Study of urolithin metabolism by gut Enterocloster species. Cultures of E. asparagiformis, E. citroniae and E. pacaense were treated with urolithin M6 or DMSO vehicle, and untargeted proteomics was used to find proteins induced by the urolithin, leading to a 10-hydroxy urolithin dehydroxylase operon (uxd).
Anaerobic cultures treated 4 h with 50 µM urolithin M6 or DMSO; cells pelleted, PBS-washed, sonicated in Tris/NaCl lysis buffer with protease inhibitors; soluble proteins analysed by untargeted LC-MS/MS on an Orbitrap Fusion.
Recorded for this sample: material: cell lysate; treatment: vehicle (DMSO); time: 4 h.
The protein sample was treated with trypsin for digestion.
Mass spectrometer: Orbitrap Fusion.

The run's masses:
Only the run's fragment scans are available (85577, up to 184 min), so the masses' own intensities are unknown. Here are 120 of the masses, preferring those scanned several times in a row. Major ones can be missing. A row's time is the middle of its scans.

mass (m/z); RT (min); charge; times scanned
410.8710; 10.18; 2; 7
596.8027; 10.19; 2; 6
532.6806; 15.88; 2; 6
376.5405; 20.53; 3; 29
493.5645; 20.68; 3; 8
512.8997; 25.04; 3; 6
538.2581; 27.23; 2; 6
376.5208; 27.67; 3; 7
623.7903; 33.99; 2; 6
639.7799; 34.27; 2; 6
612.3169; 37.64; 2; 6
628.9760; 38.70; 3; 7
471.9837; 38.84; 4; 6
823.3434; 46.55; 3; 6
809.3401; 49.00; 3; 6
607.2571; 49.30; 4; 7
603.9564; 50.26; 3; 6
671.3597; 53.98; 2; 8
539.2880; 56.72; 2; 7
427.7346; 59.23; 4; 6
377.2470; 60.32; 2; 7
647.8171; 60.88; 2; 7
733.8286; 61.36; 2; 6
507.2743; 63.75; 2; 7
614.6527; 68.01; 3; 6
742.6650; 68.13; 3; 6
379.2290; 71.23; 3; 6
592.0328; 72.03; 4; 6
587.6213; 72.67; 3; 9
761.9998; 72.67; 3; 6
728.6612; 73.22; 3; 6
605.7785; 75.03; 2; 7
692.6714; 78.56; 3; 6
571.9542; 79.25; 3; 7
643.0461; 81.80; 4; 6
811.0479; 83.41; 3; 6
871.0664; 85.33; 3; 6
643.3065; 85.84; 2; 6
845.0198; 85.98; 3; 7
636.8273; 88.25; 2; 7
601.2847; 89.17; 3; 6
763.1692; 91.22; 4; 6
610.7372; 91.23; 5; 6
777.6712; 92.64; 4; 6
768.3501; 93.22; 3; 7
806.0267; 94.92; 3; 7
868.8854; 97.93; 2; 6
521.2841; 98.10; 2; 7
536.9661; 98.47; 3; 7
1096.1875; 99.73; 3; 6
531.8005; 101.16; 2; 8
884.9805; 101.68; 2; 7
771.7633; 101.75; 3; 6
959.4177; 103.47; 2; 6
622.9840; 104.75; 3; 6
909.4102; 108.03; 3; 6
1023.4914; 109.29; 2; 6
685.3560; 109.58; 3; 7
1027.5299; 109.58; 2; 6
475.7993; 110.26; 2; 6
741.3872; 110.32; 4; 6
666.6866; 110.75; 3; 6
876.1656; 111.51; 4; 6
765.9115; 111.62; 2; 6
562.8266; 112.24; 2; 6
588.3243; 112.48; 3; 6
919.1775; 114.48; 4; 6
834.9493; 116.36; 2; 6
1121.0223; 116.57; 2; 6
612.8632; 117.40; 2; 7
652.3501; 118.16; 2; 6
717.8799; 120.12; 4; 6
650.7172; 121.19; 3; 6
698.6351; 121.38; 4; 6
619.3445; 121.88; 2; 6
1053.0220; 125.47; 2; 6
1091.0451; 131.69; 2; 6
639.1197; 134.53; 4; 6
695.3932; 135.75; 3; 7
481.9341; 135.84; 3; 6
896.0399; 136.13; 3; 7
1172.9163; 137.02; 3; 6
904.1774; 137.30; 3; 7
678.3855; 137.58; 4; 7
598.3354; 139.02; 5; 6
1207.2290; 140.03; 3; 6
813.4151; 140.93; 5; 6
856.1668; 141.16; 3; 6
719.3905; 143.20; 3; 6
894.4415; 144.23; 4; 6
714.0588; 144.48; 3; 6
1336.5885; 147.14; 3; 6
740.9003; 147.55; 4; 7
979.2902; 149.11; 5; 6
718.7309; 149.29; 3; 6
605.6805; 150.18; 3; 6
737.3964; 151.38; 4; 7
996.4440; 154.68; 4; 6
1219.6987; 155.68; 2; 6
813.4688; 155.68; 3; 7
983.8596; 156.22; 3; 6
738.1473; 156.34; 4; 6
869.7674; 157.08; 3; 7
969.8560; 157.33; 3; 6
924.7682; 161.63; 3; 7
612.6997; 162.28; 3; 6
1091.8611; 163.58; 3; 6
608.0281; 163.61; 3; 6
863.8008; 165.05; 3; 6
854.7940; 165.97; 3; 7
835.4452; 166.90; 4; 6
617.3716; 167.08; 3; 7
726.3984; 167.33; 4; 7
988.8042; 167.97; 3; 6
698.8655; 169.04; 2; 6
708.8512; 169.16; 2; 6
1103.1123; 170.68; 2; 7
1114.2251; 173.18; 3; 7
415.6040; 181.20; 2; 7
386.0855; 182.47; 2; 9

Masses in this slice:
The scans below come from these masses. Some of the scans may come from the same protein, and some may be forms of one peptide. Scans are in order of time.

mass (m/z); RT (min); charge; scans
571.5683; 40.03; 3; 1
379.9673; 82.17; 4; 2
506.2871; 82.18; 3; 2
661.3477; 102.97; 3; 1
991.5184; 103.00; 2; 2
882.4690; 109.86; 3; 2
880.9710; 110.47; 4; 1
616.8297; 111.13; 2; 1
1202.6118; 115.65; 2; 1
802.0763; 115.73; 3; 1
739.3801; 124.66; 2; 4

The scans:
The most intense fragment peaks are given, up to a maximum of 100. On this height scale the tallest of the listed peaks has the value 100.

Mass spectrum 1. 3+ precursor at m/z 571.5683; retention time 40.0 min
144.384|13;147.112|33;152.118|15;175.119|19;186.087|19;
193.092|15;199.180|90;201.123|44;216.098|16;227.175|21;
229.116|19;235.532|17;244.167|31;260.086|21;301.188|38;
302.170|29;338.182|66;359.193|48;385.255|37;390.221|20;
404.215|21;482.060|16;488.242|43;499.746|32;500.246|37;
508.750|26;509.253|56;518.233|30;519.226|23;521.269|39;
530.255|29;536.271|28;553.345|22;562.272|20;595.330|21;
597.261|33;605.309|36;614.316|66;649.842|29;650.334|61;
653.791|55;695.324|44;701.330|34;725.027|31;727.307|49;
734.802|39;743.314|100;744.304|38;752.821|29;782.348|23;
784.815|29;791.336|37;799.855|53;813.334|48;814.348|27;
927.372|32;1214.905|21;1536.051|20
Best hit: SGDM[Oxidation]SEDDRDLAEEK
Assignment confidence: 85%
Other possibilities: none of these (prob. 15%)
Assigned peaks:
653.791 y(11)++
727.307 y(12)++
813.334 y(14)++
488.242 y(8)++
147.112 y(1)
784.815 y(13)++
752.821 y(13)-CH4SO++
260.086 b(3)

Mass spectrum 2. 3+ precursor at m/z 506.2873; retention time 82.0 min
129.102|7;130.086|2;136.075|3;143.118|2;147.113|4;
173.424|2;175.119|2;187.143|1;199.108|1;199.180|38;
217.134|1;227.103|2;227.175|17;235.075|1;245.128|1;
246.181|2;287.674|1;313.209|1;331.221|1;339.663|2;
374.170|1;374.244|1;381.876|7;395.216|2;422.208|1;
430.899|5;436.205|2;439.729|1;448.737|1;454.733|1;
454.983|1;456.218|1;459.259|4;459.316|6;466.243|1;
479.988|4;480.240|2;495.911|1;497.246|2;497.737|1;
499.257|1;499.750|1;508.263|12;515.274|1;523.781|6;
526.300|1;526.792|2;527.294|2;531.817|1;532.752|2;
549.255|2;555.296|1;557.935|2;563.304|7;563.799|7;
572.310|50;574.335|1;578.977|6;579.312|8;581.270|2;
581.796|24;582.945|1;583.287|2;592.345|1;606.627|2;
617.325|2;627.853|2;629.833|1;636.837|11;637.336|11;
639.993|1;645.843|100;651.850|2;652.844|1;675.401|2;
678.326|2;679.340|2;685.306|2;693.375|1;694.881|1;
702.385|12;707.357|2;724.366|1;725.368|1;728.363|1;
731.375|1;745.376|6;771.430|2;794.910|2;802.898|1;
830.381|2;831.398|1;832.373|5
Best hit: LIFPELTEDRRK
Assignment confidence: 99%
Other possibilities: none
Assigned peaks:
645.843 y(10)++
572.310 y(9)++
199.180 a(2)
227.175 b(2)
702.385 y(11)++
637.336 y(10)-NH3++
636.837 y(10)-H2O++
563.799 y(9)-NH3++
381.876 y(9)+++
563.304 y(9)-H2O++
129.102 y(1)-H2O
523.781 y(8)++
459.316 y(3)
430.899 y(10)+++
459.259 y(7)++
147.113 y(1)
227.103 int. PE
685.306 int. PELTED
130.086 y(1)-NH3
313.209 int. RR
693.375 y(11)-H2O++
515.274 y(8)-NH3++
217.134 int. FP-CO
199.108 int. PE-CO
287.674 y(4)++
374.244 b(3)
374.170 int. FPE
245.128 int. FP

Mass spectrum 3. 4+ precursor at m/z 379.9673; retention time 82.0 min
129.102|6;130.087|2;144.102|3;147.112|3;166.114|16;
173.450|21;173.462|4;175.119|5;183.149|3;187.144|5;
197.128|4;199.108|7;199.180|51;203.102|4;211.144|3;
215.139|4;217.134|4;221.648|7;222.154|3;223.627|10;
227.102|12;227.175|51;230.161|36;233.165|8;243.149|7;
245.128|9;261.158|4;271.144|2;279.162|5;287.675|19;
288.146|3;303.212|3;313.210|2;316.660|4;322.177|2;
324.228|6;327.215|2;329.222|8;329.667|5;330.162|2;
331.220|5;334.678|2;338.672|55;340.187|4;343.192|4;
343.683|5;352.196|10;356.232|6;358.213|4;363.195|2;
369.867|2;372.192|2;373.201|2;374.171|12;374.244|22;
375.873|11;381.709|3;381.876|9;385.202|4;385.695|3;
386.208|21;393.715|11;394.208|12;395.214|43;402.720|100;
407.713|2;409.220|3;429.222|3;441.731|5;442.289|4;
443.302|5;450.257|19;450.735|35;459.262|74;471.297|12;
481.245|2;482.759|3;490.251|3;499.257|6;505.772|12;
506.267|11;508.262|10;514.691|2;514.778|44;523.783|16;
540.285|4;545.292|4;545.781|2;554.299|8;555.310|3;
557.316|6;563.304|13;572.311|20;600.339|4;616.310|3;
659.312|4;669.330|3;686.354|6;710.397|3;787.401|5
Same neutral mass as scan 2, at another charge and at about the same time. Recurring here: scan 2's b(2), b(3), y(1), y(4)++, y(7)++, y(8)++, y(9)++ and y(9)+++.
Best hit: LIFPELTEDRRK
Assignment confidence: 99%
Other possibilities: none
Assigned peaks:
402.720 y(6)++
459.262 y(7)++
227.175 b(2)
199.180 a(2)
514.778 y(8)-H2O++
230.161 y(3)++
374.244 b(3)
572.311 y(9)++
450.257 y(7)-H2O++
287.675 y(4)++
523.783 y(8)++
563.304 y(9)-H2O++
394.208 y(6)-NH3++
374.171 int. FPE
227.102 int. PE
471.297 b(4)
393.715 y(6)-H2O++
352.196 y(5)++
381.876 y(9)+++
245.128 int. FP
233.165 int. IF-CO
221.648 y(3)-NH3++
199.108 int. PE-CO
557.316 y(4)-NH3
129.102 y(1)-H2O
686.354 y(5)-NH3
356.232 b(3)-H2O
187.144 int. LT-CO
443.302 a(4)
279.162 y(4)-NH3++
787.401 y(6)-NH3
343.683 y(5)-NH3++
442.289 y(3)-NH3
217.134 int. FP-CO
197.128 int. LT-H2O
343.192 y(5)-H2O++
340.187 int. PEL
358.213 int. IFP
215.139 int. LT
600.339 b(5)
261.158 int. IF
303.212 y(2)
147.112 y(1)
313.210 int. RR
130.087 y(1)-NH3
322.177 int. PEL-H2O

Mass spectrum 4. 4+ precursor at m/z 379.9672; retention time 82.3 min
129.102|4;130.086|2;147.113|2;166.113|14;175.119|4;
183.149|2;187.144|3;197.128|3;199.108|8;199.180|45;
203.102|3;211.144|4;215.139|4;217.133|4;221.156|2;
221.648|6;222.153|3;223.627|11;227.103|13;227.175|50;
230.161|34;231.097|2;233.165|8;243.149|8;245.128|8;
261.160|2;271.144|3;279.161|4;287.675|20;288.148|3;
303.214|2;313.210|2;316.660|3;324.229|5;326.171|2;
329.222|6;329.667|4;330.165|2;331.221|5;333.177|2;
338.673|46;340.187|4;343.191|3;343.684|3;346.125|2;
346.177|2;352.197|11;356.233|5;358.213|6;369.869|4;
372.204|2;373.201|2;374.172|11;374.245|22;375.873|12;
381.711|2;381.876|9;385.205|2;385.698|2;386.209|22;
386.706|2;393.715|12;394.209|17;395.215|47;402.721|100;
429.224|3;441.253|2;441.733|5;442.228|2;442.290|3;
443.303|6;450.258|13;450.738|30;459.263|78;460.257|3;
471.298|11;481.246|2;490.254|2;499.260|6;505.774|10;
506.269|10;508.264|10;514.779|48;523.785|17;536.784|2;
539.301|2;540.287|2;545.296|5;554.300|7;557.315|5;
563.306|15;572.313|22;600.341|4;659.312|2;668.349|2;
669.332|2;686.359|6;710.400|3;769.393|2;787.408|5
Same neutral mass as scan 2, at another charge and at about the same time. Recurring here: that scan's b(2), b(3), y(1), y(4)++, y(7)++, y(8)++, y(9)++ and y(9)+++.
Best hit: LIFPELTEDRRK
Assignment confidence: 99%
Other possibilities: none
Assigned peaks:
402.721 y(6)++
459.263 y(7)++
227.175 b(2)
514.779 y(8)-H2O++
199.180 a(2)
230.161 y(3)++
374.245 b(3)
572.313 y(9)++
287.675 y(4)++
523.785 y(8)++
394.209 y(6)-NH3++
563.306 y(9)-H2O++
227.103 int. PE
450.258 y(7)-H2O++
393.715 y(6)-H2O++
352.197 y(5)++
471.298 b(4)
374.172 int. FPE
381.876 y(9)+++
233.165 int. IF-CO
245.128 int. FP
199.108 int. PE-CO
221.648 y(3)-NH3++
686.359 y(5)-NH3
358.213 int. IFP
443.303 a(4)
787.408 y(6)-NH3
557.315 y(4)-NH3
356.233 b(3)-H2O
600.341 b(5)
279.161 y(4)-NH3++
217.133 int. FP-CO
340.187 int. PEL
129.102 y(1)-H2O
215.139 int. LT
203.102 int. TE-CO
442.290 y(3)-NH3
343.684 y(5)-NH3++
197.128 int. LT-H2O
343.191 y(5)-H2O++
187.144 int. LT-CO
303.214 y(2)
231.097 int. TE
261.160 int. IF
313.210 int. RR
130.086 y(1)-NH3
147.113 y(1)
346.125 int. TED

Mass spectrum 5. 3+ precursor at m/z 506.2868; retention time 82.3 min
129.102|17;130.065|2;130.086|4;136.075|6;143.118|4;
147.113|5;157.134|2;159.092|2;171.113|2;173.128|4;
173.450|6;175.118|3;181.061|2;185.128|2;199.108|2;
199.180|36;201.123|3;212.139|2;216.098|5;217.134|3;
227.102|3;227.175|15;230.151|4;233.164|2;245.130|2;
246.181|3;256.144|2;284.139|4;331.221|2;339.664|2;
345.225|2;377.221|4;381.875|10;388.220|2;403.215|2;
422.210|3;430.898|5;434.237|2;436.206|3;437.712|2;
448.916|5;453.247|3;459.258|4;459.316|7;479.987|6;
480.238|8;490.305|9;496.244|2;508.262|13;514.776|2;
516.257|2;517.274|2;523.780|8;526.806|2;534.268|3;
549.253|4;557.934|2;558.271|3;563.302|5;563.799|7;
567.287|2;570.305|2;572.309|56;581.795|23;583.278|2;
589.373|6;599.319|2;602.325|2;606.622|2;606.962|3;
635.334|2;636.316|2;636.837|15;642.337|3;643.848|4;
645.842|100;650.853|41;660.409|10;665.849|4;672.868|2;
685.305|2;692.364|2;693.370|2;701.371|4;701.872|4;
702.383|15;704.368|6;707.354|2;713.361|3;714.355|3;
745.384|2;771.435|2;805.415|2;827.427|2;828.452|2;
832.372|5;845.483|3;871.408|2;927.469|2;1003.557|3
Same neutral mass as scan 4, in a different charge state and at about the same time. The peaks in common include scan 4's b(2), y(1), y(7)++, y(8)++, y(9)++ and y(9)+++.
Best hit: LIFPELTEDRRK
Assignment confidence: 99%
Other possibilities: none
Assigned peaks:
645.842 y(10)++
572.309 y(9)++
199.180 a(2)
129.102 y(1)-H2O
702.383 y(11)++
227.175 b(2)
636.837 y(10)-H2O++
381.875 y(9)+++
523.780 y(8)++
563.799 y(9)-NH3++
459.316 y(3)
563.302 y(9)-H2O++
430.898 y(10)+++
147.113 y(1)
130.086 y(1)-NH3
459.258 y(7)++
227.102 int. PE
217.134 int. FP-CO
685.305 int. PELTED
514.776 y(8)-H2O++
245.130 int. FP
199.108 int. PE-CO

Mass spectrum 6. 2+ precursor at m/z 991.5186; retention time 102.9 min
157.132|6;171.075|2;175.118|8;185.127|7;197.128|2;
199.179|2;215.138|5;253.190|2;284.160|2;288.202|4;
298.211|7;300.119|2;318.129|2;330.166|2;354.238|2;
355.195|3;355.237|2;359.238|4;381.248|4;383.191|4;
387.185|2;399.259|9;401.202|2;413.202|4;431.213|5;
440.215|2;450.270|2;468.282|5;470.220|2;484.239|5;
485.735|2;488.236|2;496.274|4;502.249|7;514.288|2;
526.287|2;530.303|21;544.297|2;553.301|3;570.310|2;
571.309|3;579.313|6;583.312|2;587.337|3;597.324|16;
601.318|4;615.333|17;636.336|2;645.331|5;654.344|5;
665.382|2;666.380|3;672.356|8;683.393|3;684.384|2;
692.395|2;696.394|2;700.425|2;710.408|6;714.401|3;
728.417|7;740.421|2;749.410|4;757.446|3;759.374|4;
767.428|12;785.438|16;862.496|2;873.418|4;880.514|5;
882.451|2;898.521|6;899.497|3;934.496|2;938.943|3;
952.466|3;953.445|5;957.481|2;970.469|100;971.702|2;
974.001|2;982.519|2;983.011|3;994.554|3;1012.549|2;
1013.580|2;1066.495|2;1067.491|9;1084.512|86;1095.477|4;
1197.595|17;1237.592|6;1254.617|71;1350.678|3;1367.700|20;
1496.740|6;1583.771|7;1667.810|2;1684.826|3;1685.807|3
Best hit: AILTSELGINPNNDGNAIR
Assignment confidence: 99%
Other possibilities: none
Assigned peaks:
970.469 y(9)
1084.512 y(10)
1254.617 y(12)
530.303 y(5)
1367.700 y(13)
1197.595 y(11)
615.333 b(6)
597.324 b(6)-H2O
785.438 b(8)
767.428 b(8)-H2O
1067.491 y(10)-NH3
399.259 b(4)
175.118 y(1)
185.127 b(2)
728.417 b(7)
298.211 b(3)
1583.771 y(15)
157.132 a(2)
1496.740 y(14)
1237.592 y(12)-NH3
898.521 b(9)
710.408 b(7)-H2O
953.445 y(9)-NH3
645.331 y(6)
215.138 int. LT
880.514 b(9)-H2O
468.282 b(5)-H2O
431.213 int. LTSE
288.202 y(2)
759.374 y(7)
873.418 y(8)
381.248 b(4)-H2O
359.238 y(3)
983.011 precursor-NH3++
1684.826 y(16)
587.337 a(6)
952.466 y(9)-H2O
1350.678 y(13)-NH3
994.554 b(10)-H2O
757.446 a(8)
318.129 int. TSE
300.119 int. TSE-H2O
700.425 a(7)
387.185 int. SELG
1066.495 y(10)-H2O
330.166 int. SEL
982.519 precursor-H2O++
485.735 y(9)++
1667.810 y(16)-NH3
197.128 int. LT-H2O

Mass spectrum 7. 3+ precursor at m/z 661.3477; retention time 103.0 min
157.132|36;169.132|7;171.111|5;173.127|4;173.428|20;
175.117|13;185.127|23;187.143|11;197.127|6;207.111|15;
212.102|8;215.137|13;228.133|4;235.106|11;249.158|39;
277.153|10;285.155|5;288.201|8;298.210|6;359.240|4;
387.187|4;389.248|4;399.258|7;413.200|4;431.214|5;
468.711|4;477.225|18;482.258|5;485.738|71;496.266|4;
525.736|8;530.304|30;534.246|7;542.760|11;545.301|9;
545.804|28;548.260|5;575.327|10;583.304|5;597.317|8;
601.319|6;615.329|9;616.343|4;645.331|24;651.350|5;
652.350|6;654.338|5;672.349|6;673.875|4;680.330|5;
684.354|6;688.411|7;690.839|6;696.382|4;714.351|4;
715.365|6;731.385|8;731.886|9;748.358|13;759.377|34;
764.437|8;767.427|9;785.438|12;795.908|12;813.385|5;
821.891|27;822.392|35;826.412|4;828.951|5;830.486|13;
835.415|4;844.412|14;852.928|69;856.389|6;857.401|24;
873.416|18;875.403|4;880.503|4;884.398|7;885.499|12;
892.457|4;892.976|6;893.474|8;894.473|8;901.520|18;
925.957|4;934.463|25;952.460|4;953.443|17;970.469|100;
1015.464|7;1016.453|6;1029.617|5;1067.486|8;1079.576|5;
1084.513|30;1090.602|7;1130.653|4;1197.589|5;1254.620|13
Same neutral mass as scan 6, in a different charge state and at about the same time. Recurring here: that scan's y(6), y(7), y(8), y(9), y(9)++, y(10), y(11) and y(12).
Best hit: AILTSELGINPNNDGNAIR
Assignment confidence: 99%
Other possibilities: none
Assigned peaks:
970.469 y(9)
485.738 y(9)++
157.132 a(2)
759.377 y(7)
530.304 y(5)
1084.513 y(10)
645.331 y(6)
185.127 b(2)
873.416 y(8)
477.225 y(9)-NH3++
953.443 y(9)-NH3
215.137 int. LT
1254.620 y(12)
175.117 y(1)
785.438 b(8)
542.760 y(10)++
187.143 int. LT-CO
767.427 b(8)-H2O
615.329 b(6)
288.201 y(2)
212.102 int. NP
1067.486 y(10)-NH3
597.317 b(6)-H2O
534.246 y(10)-NH3++
399.258 b(4)
856.389 y(8)-NH3
197.127 int. LT-H2O
298.210 b(3)
684.354 y(13)++
285.155 int. GIN
431.214 int. LTSE
1197.589 y(11)
171.111 int. LG
952.460 y(9)-H2O
359.240 y(3)
228.133 int. IN
880.503 b(9)-H2O
387.187 int. SELG
Another precursor seems to contribute: LYNEDDTTKAAAIWTLR (3+, m/z 661.01): b(2) 277.153, y(3) 389.248, y(4) 575.327, y(5) 688.411, y(7) 830.486, y(8) 901.520, y(9) 1029.617

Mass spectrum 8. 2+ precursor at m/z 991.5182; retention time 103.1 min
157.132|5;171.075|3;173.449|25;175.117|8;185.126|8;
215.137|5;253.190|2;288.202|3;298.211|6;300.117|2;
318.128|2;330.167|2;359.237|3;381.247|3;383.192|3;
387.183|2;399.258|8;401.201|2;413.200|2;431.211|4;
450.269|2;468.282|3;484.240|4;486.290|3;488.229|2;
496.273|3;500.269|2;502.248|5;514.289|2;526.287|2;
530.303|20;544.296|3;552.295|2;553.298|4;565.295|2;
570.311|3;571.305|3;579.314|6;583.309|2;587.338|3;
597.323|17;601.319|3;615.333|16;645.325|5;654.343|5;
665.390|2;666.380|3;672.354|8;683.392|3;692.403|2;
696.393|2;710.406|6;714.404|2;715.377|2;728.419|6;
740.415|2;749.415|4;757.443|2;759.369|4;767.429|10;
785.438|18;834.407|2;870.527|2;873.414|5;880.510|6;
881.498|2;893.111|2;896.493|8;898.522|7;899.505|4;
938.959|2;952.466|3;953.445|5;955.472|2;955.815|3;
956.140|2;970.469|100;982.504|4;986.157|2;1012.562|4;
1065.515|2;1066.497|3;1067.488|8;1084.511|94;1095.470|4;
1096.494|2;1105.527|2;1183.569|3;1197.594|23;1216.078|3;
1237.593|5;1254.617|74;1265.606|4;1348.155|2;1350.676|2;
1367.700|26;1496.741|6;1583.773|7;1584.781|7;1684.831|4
Same neutral mass as scan 7, in a different charge state and at about the same time. Recurring here: that scan's y(5), y(6), y(7), y(8), y(9), y(10), y(11) and y(12).
Best hit: AILTSELGINPNNDGNAIR
Assignment confidence: 99%
Other possibilities: none
Assigned peaks:
970.469 y(9)
1084.511 y(10)
1254.617 y(12)
1367.700 y(13)
1197.594 y(11)
530.303 y(5)
785.438 b(8)
597.323 b(6)-H2O
615.333 b(6)
767.429 b(8)-H2O
399.258 b(4)
185.126 b(2)
1067.488 y(10)-NH3
175.117 y(1)
1584.781 y(15) isotope
1583.773 y(15)
898.522 b(9)
1496.741 y(14)
298.211 b(3)
728.419 b(7)
710.406 b(7)-H2O
880.510 b(9)-H2O
157.132 a(2)
1237.593 y(12)-NH3
215.137 int. LT
873.414 y(8)
953.445 y(9)-NH3
645.325 y(6)
759.369 y(7)
431.211 int. LTSE
1684.831 y(16)
982.504 precursor-H2O++
1012.562 b(10)
288.202 y(2)
468.282 b(5)-H2O
381.247 b(4)-H2O
587.338 a(6)
359.237 y(3)
1066.497 y(10)-H2O
952.466 y(9)-H2O
486.290 b(5)
1350.676 y(13)-NH3
757.443 a(8)
870.527 a(9)
318.128 int. TSE
330.167 int. SEL
387.183 int. SELG
300.117 int. TSE-H2O
834.407 y(16)-NH3++

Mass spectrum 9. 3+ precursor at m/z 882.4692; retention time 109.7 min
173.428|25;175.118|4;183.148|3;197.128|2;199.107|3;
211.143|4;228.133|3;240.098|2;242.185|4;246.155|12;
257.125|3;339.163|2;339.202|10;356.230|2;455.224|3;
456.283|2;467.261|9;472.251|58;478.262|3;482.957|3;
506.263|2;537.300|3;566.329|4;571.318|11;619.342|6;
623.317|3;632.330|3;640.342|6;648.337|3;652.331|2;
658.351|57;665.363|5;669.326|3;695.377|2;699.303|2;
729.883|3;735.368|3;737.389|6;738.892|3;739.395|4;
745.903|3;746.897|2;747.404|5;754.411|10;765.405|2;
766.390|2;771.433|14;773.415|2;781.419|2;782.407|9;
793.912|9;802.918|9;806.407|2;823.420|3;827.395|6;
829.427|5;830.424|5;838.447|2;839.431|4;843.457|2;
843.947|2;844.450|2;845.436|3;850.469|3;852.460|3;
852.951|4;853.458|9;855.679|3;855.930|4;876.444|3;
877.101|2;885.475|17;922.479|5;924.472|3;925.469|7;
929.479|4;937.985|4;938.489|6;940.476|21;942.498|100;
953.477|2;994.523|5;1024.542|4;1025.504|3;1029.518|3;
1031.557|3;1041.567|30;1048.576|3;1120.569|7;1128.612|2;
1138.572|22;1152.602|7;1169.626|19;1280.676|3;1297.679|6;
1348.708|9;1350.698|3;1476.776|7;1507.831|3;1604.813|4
Best hit: IKVDYYGTPTPLQQVGNISVPEAR
Assignment confidence: 99%
Other possibilities: none
Assigned peaks:
942.498 y(9)
472.251 y(4)
658.351 y(6)
1041.567 y(10)
1138.572 b(10)
940.476 b(8)
1169.626 y(11)
885.475 y(8)
771.433 y(7)
246.155 y(2)
571.318 y(5)
754.411 y(14)++
339.202 int. PLQ
853.458 y(16)++
1348.708 b(12)
467.261 int. PLQQ
782.407 b(6)
802.918 b(14)++
793.912 b(14)-H2O++
925.469 y(9)-NH3
1120.569 b(10)-H2O
1152.602 y(11)-NH3
1476.776 b(13)
1297.679 y(12)
619.342 b(5)
640.342 y(6)-H2O
938.489 b(17)++ isotope
994.523 b(18)++
665.363 int. PTPLQQ
739.395 b(13)++ isotope
566.329 int. PLQQV
211.143 int. PL
242.185 b(2)
1024.542 y(10)-NH3
839.431 b(7)
929.479 b(17)-NH3++
1604.813 b(14)
175.118 y(1)
937.985 b(17)++
738.892 b(13)++
257.125 int. QQ
729.883 b(13)-H2O++
183.148 int. PL-CO
228.133 int. QV
199.107 int. TP
1029.518 b(19)-NH3++
455.224 y(4)-NH3
1507.831 y(14)
852.460 b(15)++
537.300 int. PTPLQ
745.903 y(14)-NH3++
844.450 y(16)-H2O++
456.283 b(4)
843.947 b(15)-NH3++
843.457 b(15)-H2O++
197.128 int. VP
506.263 int. KVDY

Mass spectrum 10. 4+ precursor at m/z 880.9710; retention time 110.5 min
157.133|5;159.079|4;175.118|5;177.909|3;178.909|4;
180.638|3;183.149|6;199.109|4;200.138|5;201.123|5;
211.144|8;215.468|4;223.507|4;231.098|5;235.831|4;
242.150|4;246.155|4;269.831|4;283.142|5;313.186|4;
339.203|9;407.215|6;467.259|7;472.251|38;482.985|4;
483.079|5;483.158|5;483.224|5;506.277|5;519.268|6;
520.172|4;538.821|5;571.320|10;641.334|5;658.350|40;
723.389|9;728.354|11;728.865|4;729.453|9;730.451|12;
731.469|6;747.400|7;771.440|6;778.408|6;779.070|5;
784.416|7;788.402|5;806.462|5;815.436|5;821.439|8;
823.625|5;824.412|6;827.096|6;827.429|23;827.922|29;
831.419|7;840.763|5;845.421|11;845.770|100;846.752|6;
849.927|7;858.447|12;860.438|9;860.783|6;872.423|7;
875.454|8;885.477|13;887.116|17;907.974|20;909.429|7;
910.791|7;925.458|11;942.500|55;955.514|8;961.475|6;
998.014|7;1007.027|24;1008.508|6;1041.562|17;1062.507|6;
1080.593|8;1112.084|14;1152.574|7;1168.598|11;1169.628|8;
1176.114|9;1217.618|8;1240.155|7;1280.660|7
Best hit: ANPHVLDKIKVDYYGTPTPLQQVGNISVPEAR picked at isotope +1
Assignment confidence: 99%
Other possibilities: none
Assigned peaks:
942.500 y(9)
658.350 y(6)
472.251 y(4)
1007.027 b(18)++
827.429 b(22)+++ isotope
907.974 b(16)++
1041.562 y(10)
1112.084 b(20)++
885.477 y(8)
858.447 b(8)-NH3
925.458 y(9)-NH3
571.320 y(5)
339.203 int. PLQ
1176.114 b(21)++
1169.628 y(11)
747.400 b(13)++
998.014 b(18)-H2O++
1280.660 y(12)-NH3
1240.155 b(22)++
784.416 b(21)+++
467.259 int. PLQQ
827.096 b(22)+++
519.268 b(5)
771.440 y(7)
175.118 y(1)
283.142 b(3)
641.334 y(6)-NH3
246.155 y(2)

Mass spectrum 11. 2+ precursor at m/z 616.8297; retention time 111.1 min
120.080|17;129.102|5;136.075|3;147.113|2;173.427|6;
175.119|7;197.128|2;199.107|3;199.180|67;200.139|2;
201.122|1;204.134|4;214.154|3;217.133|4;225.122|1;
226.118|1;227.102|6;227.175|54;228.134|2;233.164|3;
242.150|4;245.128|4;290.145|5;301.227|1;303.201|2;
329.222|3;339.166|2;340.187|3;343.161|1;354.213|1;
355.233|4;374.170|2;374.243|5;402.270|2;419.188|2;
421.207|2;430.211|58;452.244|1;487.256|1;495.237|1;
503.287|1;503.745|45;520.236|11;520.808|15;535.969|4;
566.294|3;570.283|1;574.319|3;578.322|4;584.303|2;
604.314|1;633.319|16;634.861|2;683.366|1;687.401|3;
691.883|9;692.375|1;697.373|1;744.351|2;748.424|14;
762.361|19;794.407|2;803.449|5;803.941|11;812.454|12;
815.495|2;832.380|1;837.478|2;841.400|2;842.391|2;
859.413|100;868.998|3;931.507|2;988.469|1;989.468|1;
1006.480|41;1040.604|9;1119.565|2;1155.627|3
Relative to scan 5, the neutral mass is about 284.19 Da lighter. Shared peaks include scan 5's b(2). Moved by the same mass, divided by the ion's charge: scan 5's y(3) to 175.119 (y(1) here), y(9)++ to 430.211 (y(7)++ here), y(10)++ to 503.745 (y(8)++ here).
Best hit: LIFPELTEDR
Assignment confidence: 99%
Other possibilities: none
Assigned peaks:
859.413 y(7)
199.180 a(2)
430.211 y(7)++
227.175 b(2)
503.745 y(8)++
1006.480 y(8)
762.361 y(6)
120.080 Imm-F
633.319 y(5)
520.236 y(4)
175.119 y(1)
227.102 int. PE
290.145 y(2)
374.243 b(3)
245.128 int. FP
217.133 int. FP-CO
199.107 int. PE-CO
340.187 int. PEL
374.170 int. FPE
419.188 y(3)
421.207 y(7)-H2O++
1119.565 y(9)
842.391 y(7)-NH3
744.351 y(6)-H2O
841.400 y(7)-H2O
487.256 int. IFPE
988.469 y(8)-H2O

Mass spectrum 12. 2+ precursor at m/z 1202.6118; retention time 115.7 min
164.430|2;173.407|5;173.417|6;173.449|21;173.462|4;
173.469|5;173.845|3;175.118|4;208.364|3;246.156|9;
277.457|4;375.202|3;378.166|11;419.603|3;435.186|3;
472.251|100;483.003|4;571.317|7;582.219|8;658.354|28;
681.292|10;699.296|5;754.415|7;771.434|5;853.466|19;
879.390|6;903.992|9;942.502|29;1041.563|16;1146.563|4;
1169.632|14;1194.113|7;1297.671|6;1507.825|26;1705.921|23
Against scan 9, the neutral mass is about 241.18 Da lighter. Shared peaks include that scan's y(7), y(9), y(10), y(11), y(12), y(14), y(14)++ and y(16)++. Shifted by that mass: scan 9's b(5) to 378.166 (b(3) here), b(8) to 699.296 (b(6) here).
Best hit: VDYYGTPTPLQQVGNISVPEAR
Assignment confidence: 99%
Other possibilities: none
Assigned peaks:
472.251 y(4)
942.502 y(9)
658.354 y(6)
1507.825 y(14)
1705.921 y(16)
853.466 y(16)++
1041.563 y(10)
1169.632 y(11)
378.166 b(3)
681.292 b(6)-H2O
246.156 y(2)
903.992 y(17)++
754.415 y(14)++
1194.113 precursor-NH3++
571.317 y(5)
1297.671 y(12)
879.390 b(8)-H2O
771.434 y(7)
699.296 b(6)
175.118 y(1)
375.202 y(3)

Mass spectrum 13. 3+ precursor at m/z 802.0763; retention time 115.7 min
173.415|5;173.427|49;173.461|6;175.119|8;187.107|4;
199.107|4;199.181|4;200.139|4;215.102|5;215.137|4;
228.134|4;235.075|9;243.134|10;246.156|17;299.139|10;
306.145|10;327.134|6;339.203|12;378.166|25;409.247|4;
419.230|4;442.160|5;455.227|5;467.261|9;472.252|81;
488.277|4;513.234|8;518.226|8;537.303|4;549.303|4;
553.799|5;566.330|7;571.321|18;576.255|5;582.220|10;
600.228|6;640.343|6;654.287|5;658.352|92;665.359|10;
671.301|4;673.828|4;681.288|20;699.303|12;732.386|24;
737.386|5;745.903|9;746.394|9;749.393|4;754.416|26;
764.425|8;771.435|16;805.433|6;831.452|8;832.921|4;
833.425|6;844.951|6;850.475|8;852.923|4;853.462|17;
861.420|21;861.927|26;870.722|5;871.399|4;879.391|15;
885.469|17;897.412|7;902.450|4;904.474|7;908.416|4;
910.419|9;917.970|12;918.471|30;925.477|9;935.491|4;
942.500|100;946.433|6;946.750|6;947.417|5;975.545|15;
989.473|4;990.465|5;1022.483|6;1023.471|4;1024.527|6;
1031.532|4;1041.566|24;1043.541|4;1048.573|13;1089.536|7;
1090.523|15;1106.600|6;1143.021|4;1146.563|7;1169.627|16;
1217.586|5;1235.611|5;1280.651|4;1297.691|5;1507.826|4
Same neutral mass as scan 12, at another charge and at about the same time. The peaks in common include that scan's y(7), y(9), y(10), y(11), y(12), y(14), y(14)++ and y(16)++.
Best hit: VDYYGTPTPLQQVGNISVPEAR
Assignment confidence: 99%
Other possibilities: none
Assigned peaks:
942.500 y(9)
658.352 y(6)
472.252 y(4)
754.416 y(14)++
378.166 b(3)
1041.566 y(10)
681.288 b(6)-H2O
571.321 y(5)
853.462 y(16)++
885.469 y(8)
246.156 y(2)
771.435 y(7)
1169.627 y(11)
879.391 b(8)-H2O
699.303 b(6)
339.203 int. PLQ
665.359 int. PTPLQQ
299.139 int. YY-CO
925.477 y(9)-NH3
467.261 int. PLQQ
745.903 y(14)-NH3++
175.119 y(1)
566.330 int. PLQQV
1089.536 b(10)-H2O
844.951 y(16)-NH3++
640.343 y(6)-H2O
327.134 int. YY
215.102 b(2)
455.227 y(4)-NH3
1217.586 b(11)-H2O
1297.691 y(12)
442.160 int. DYY
228.134 int. QV
199.107 int. TP
537.303 int. PTPLQ
187.107 a(2)
1507.826 y(14)
200.139 int. QV-CO
671.301 a(6)
409.247 int. PTPL
1280.651 y(12)-NH3

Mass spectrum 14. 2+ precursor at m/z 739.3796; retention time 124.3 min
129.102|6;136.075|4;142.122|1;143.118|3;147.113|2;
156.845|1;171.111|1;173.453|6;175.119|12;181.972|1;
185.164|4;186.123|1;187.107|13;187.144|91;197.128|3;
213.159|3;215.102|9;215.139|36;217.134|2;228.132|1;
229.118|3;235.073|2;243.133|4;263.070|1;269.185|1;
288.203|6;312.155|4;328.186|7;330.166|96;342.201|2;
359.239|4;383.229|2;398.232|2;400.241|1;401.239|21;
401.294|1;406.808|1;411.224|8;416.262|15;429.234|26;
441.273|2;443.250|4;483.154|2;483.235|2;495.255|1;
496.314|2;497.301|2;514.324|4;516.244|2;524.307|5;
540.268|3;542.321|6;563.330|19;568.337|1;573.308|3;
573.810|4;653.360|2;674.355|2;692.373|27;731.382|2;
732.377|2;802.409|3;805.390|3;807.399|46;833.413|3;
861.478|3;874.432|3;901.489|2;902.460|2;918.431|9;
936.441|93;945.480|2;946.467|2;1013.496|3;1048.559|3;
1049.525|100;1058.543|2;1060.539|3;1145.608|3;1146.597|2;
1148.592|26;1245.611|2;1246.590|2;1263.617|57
Best hit: TLDVLEDEFGAIR
Assignment confidence: 99%
Other possibilities: none
Assigned peaks:
1049.525 y(9)
330.166 b(3)
936.441 y(8)
187.144 a(2)
1263.617 y(11)
807.399 y(7)
215.139 b(2)
692.373 y(6)
1148.592 y(10)
429.234 b(4)
401.239 a(4)
563.330 y(5)
416.262 y(4)
187.107 int. DV-CO
175.119 y(1)
215.102 int. DV
918.431 y(8)-H2O
411.224 b(4)-H2O
328.186 int. LDV
542.321 b(5)
288.203 y(2)
524.307 b(5)-H2O
185.164 int. VL-CO
312.155 b(3)-H2O
243.133 int. LE
514.324 a(5)
359.239 y(3)
197.128 b(2)-H2O
213.159 int. VL
229.118 int. LD
1246.590 y(11)-NH3
674.355 y(6)-H2O
1245.611 y(11)-H2O
441.273 int. LDVL
342.201 int. VLE

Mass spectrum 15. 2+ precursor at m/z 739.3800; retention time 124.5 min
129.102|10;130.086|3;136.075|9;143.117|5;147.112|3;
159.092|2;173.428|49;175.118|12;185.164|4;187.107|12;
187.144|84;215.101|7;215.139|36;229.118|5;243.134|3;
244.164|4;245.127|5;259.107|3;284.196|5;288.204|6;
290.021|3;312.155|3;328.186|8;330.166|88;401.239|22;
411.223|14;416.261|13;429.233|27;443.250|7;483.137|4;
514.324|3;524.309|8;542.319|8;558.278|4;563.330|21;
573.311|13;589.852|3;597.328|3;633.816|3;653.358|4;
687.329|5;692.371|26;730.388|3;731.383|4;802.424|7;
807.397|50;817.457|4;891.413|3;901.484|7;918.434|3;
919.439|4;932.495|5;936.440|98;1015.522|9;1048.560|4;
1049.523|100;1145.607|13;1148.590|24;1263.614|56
The same precursor as scan 14 and at about the same time. Recurring here: that scan's y(4), y(5), y(6), y(7), y(8), y(9), y(10) and y(11).
Best hit: TLDVLEDEFGAIR
Assignment confidence: 99%
Other possibilities: none
Assigned peaks:
1049.523 y(9)
936.440 y(8)
330.166 b(3)
187.144 a(2)
1263.614 y(11)
807.397 y(7)
215.139 b(2)
429.233 b(4)
692.371 y(6)
1148.590 y(10)
401.239 a(4)
563.330 y(5)
411.223 b(4)-H2O
416.261 y(4)
187.107 int. DV-CO
175.118 y(1)
524.309 b(5)-H2O
542.319 b(5)
328.186 int. LDV
215.101 int. DV
288.204 y(2)
229.118 int. LD
919.439 y(8)-H2O isotope
918.434 y(8)-H2O
243.134 int. LE
514.324 a(5)
312.155 b(3)-H2O

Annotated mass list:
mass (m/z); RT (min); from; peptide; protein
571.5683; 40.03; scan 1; SGDM[Oxidation]SEDDRDLAEEK; frr
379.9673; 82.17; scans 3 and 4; LIFPELTEDRRK; frr
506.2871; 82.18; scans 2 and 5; LIFPELTEDRRK; frr
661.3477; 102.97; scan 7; AILTSELGINPNNDGNAIR; frr
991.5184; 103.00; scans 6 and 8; AILTSELGINPNNDGNAIR; frr
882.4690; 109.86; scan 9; IKVDYYGTPTPLQQVGNISVPEAR; frr
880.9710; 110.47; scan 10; ANPHVLDKIKVDYYGTPTPLQQVGNISVPEAR picked at isotope +1; frr
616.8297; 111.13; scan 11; LIFPELTEDR; frr
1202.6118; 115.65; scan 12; VDYYGTPTPLQQVGNISVPEAR; frr
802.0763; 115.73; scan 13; VDYYGTPTPLQQVGNISVPEAR; frr
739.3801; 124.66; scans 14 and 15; TLDVLEDEFGAIR; frr

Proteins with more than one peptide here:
- Scans 1, 2, 3, 4, 5, 6, 7, 8, 9, 10, 11, 12, 13, 14 and 15: 8 peptides of Ribosome-recycling factor (frr, C0D0F4, [Clostridium] asparagiforme). These scans cover residues 14-26, 30-61, 79-109 and 143-157 of its 183 residues.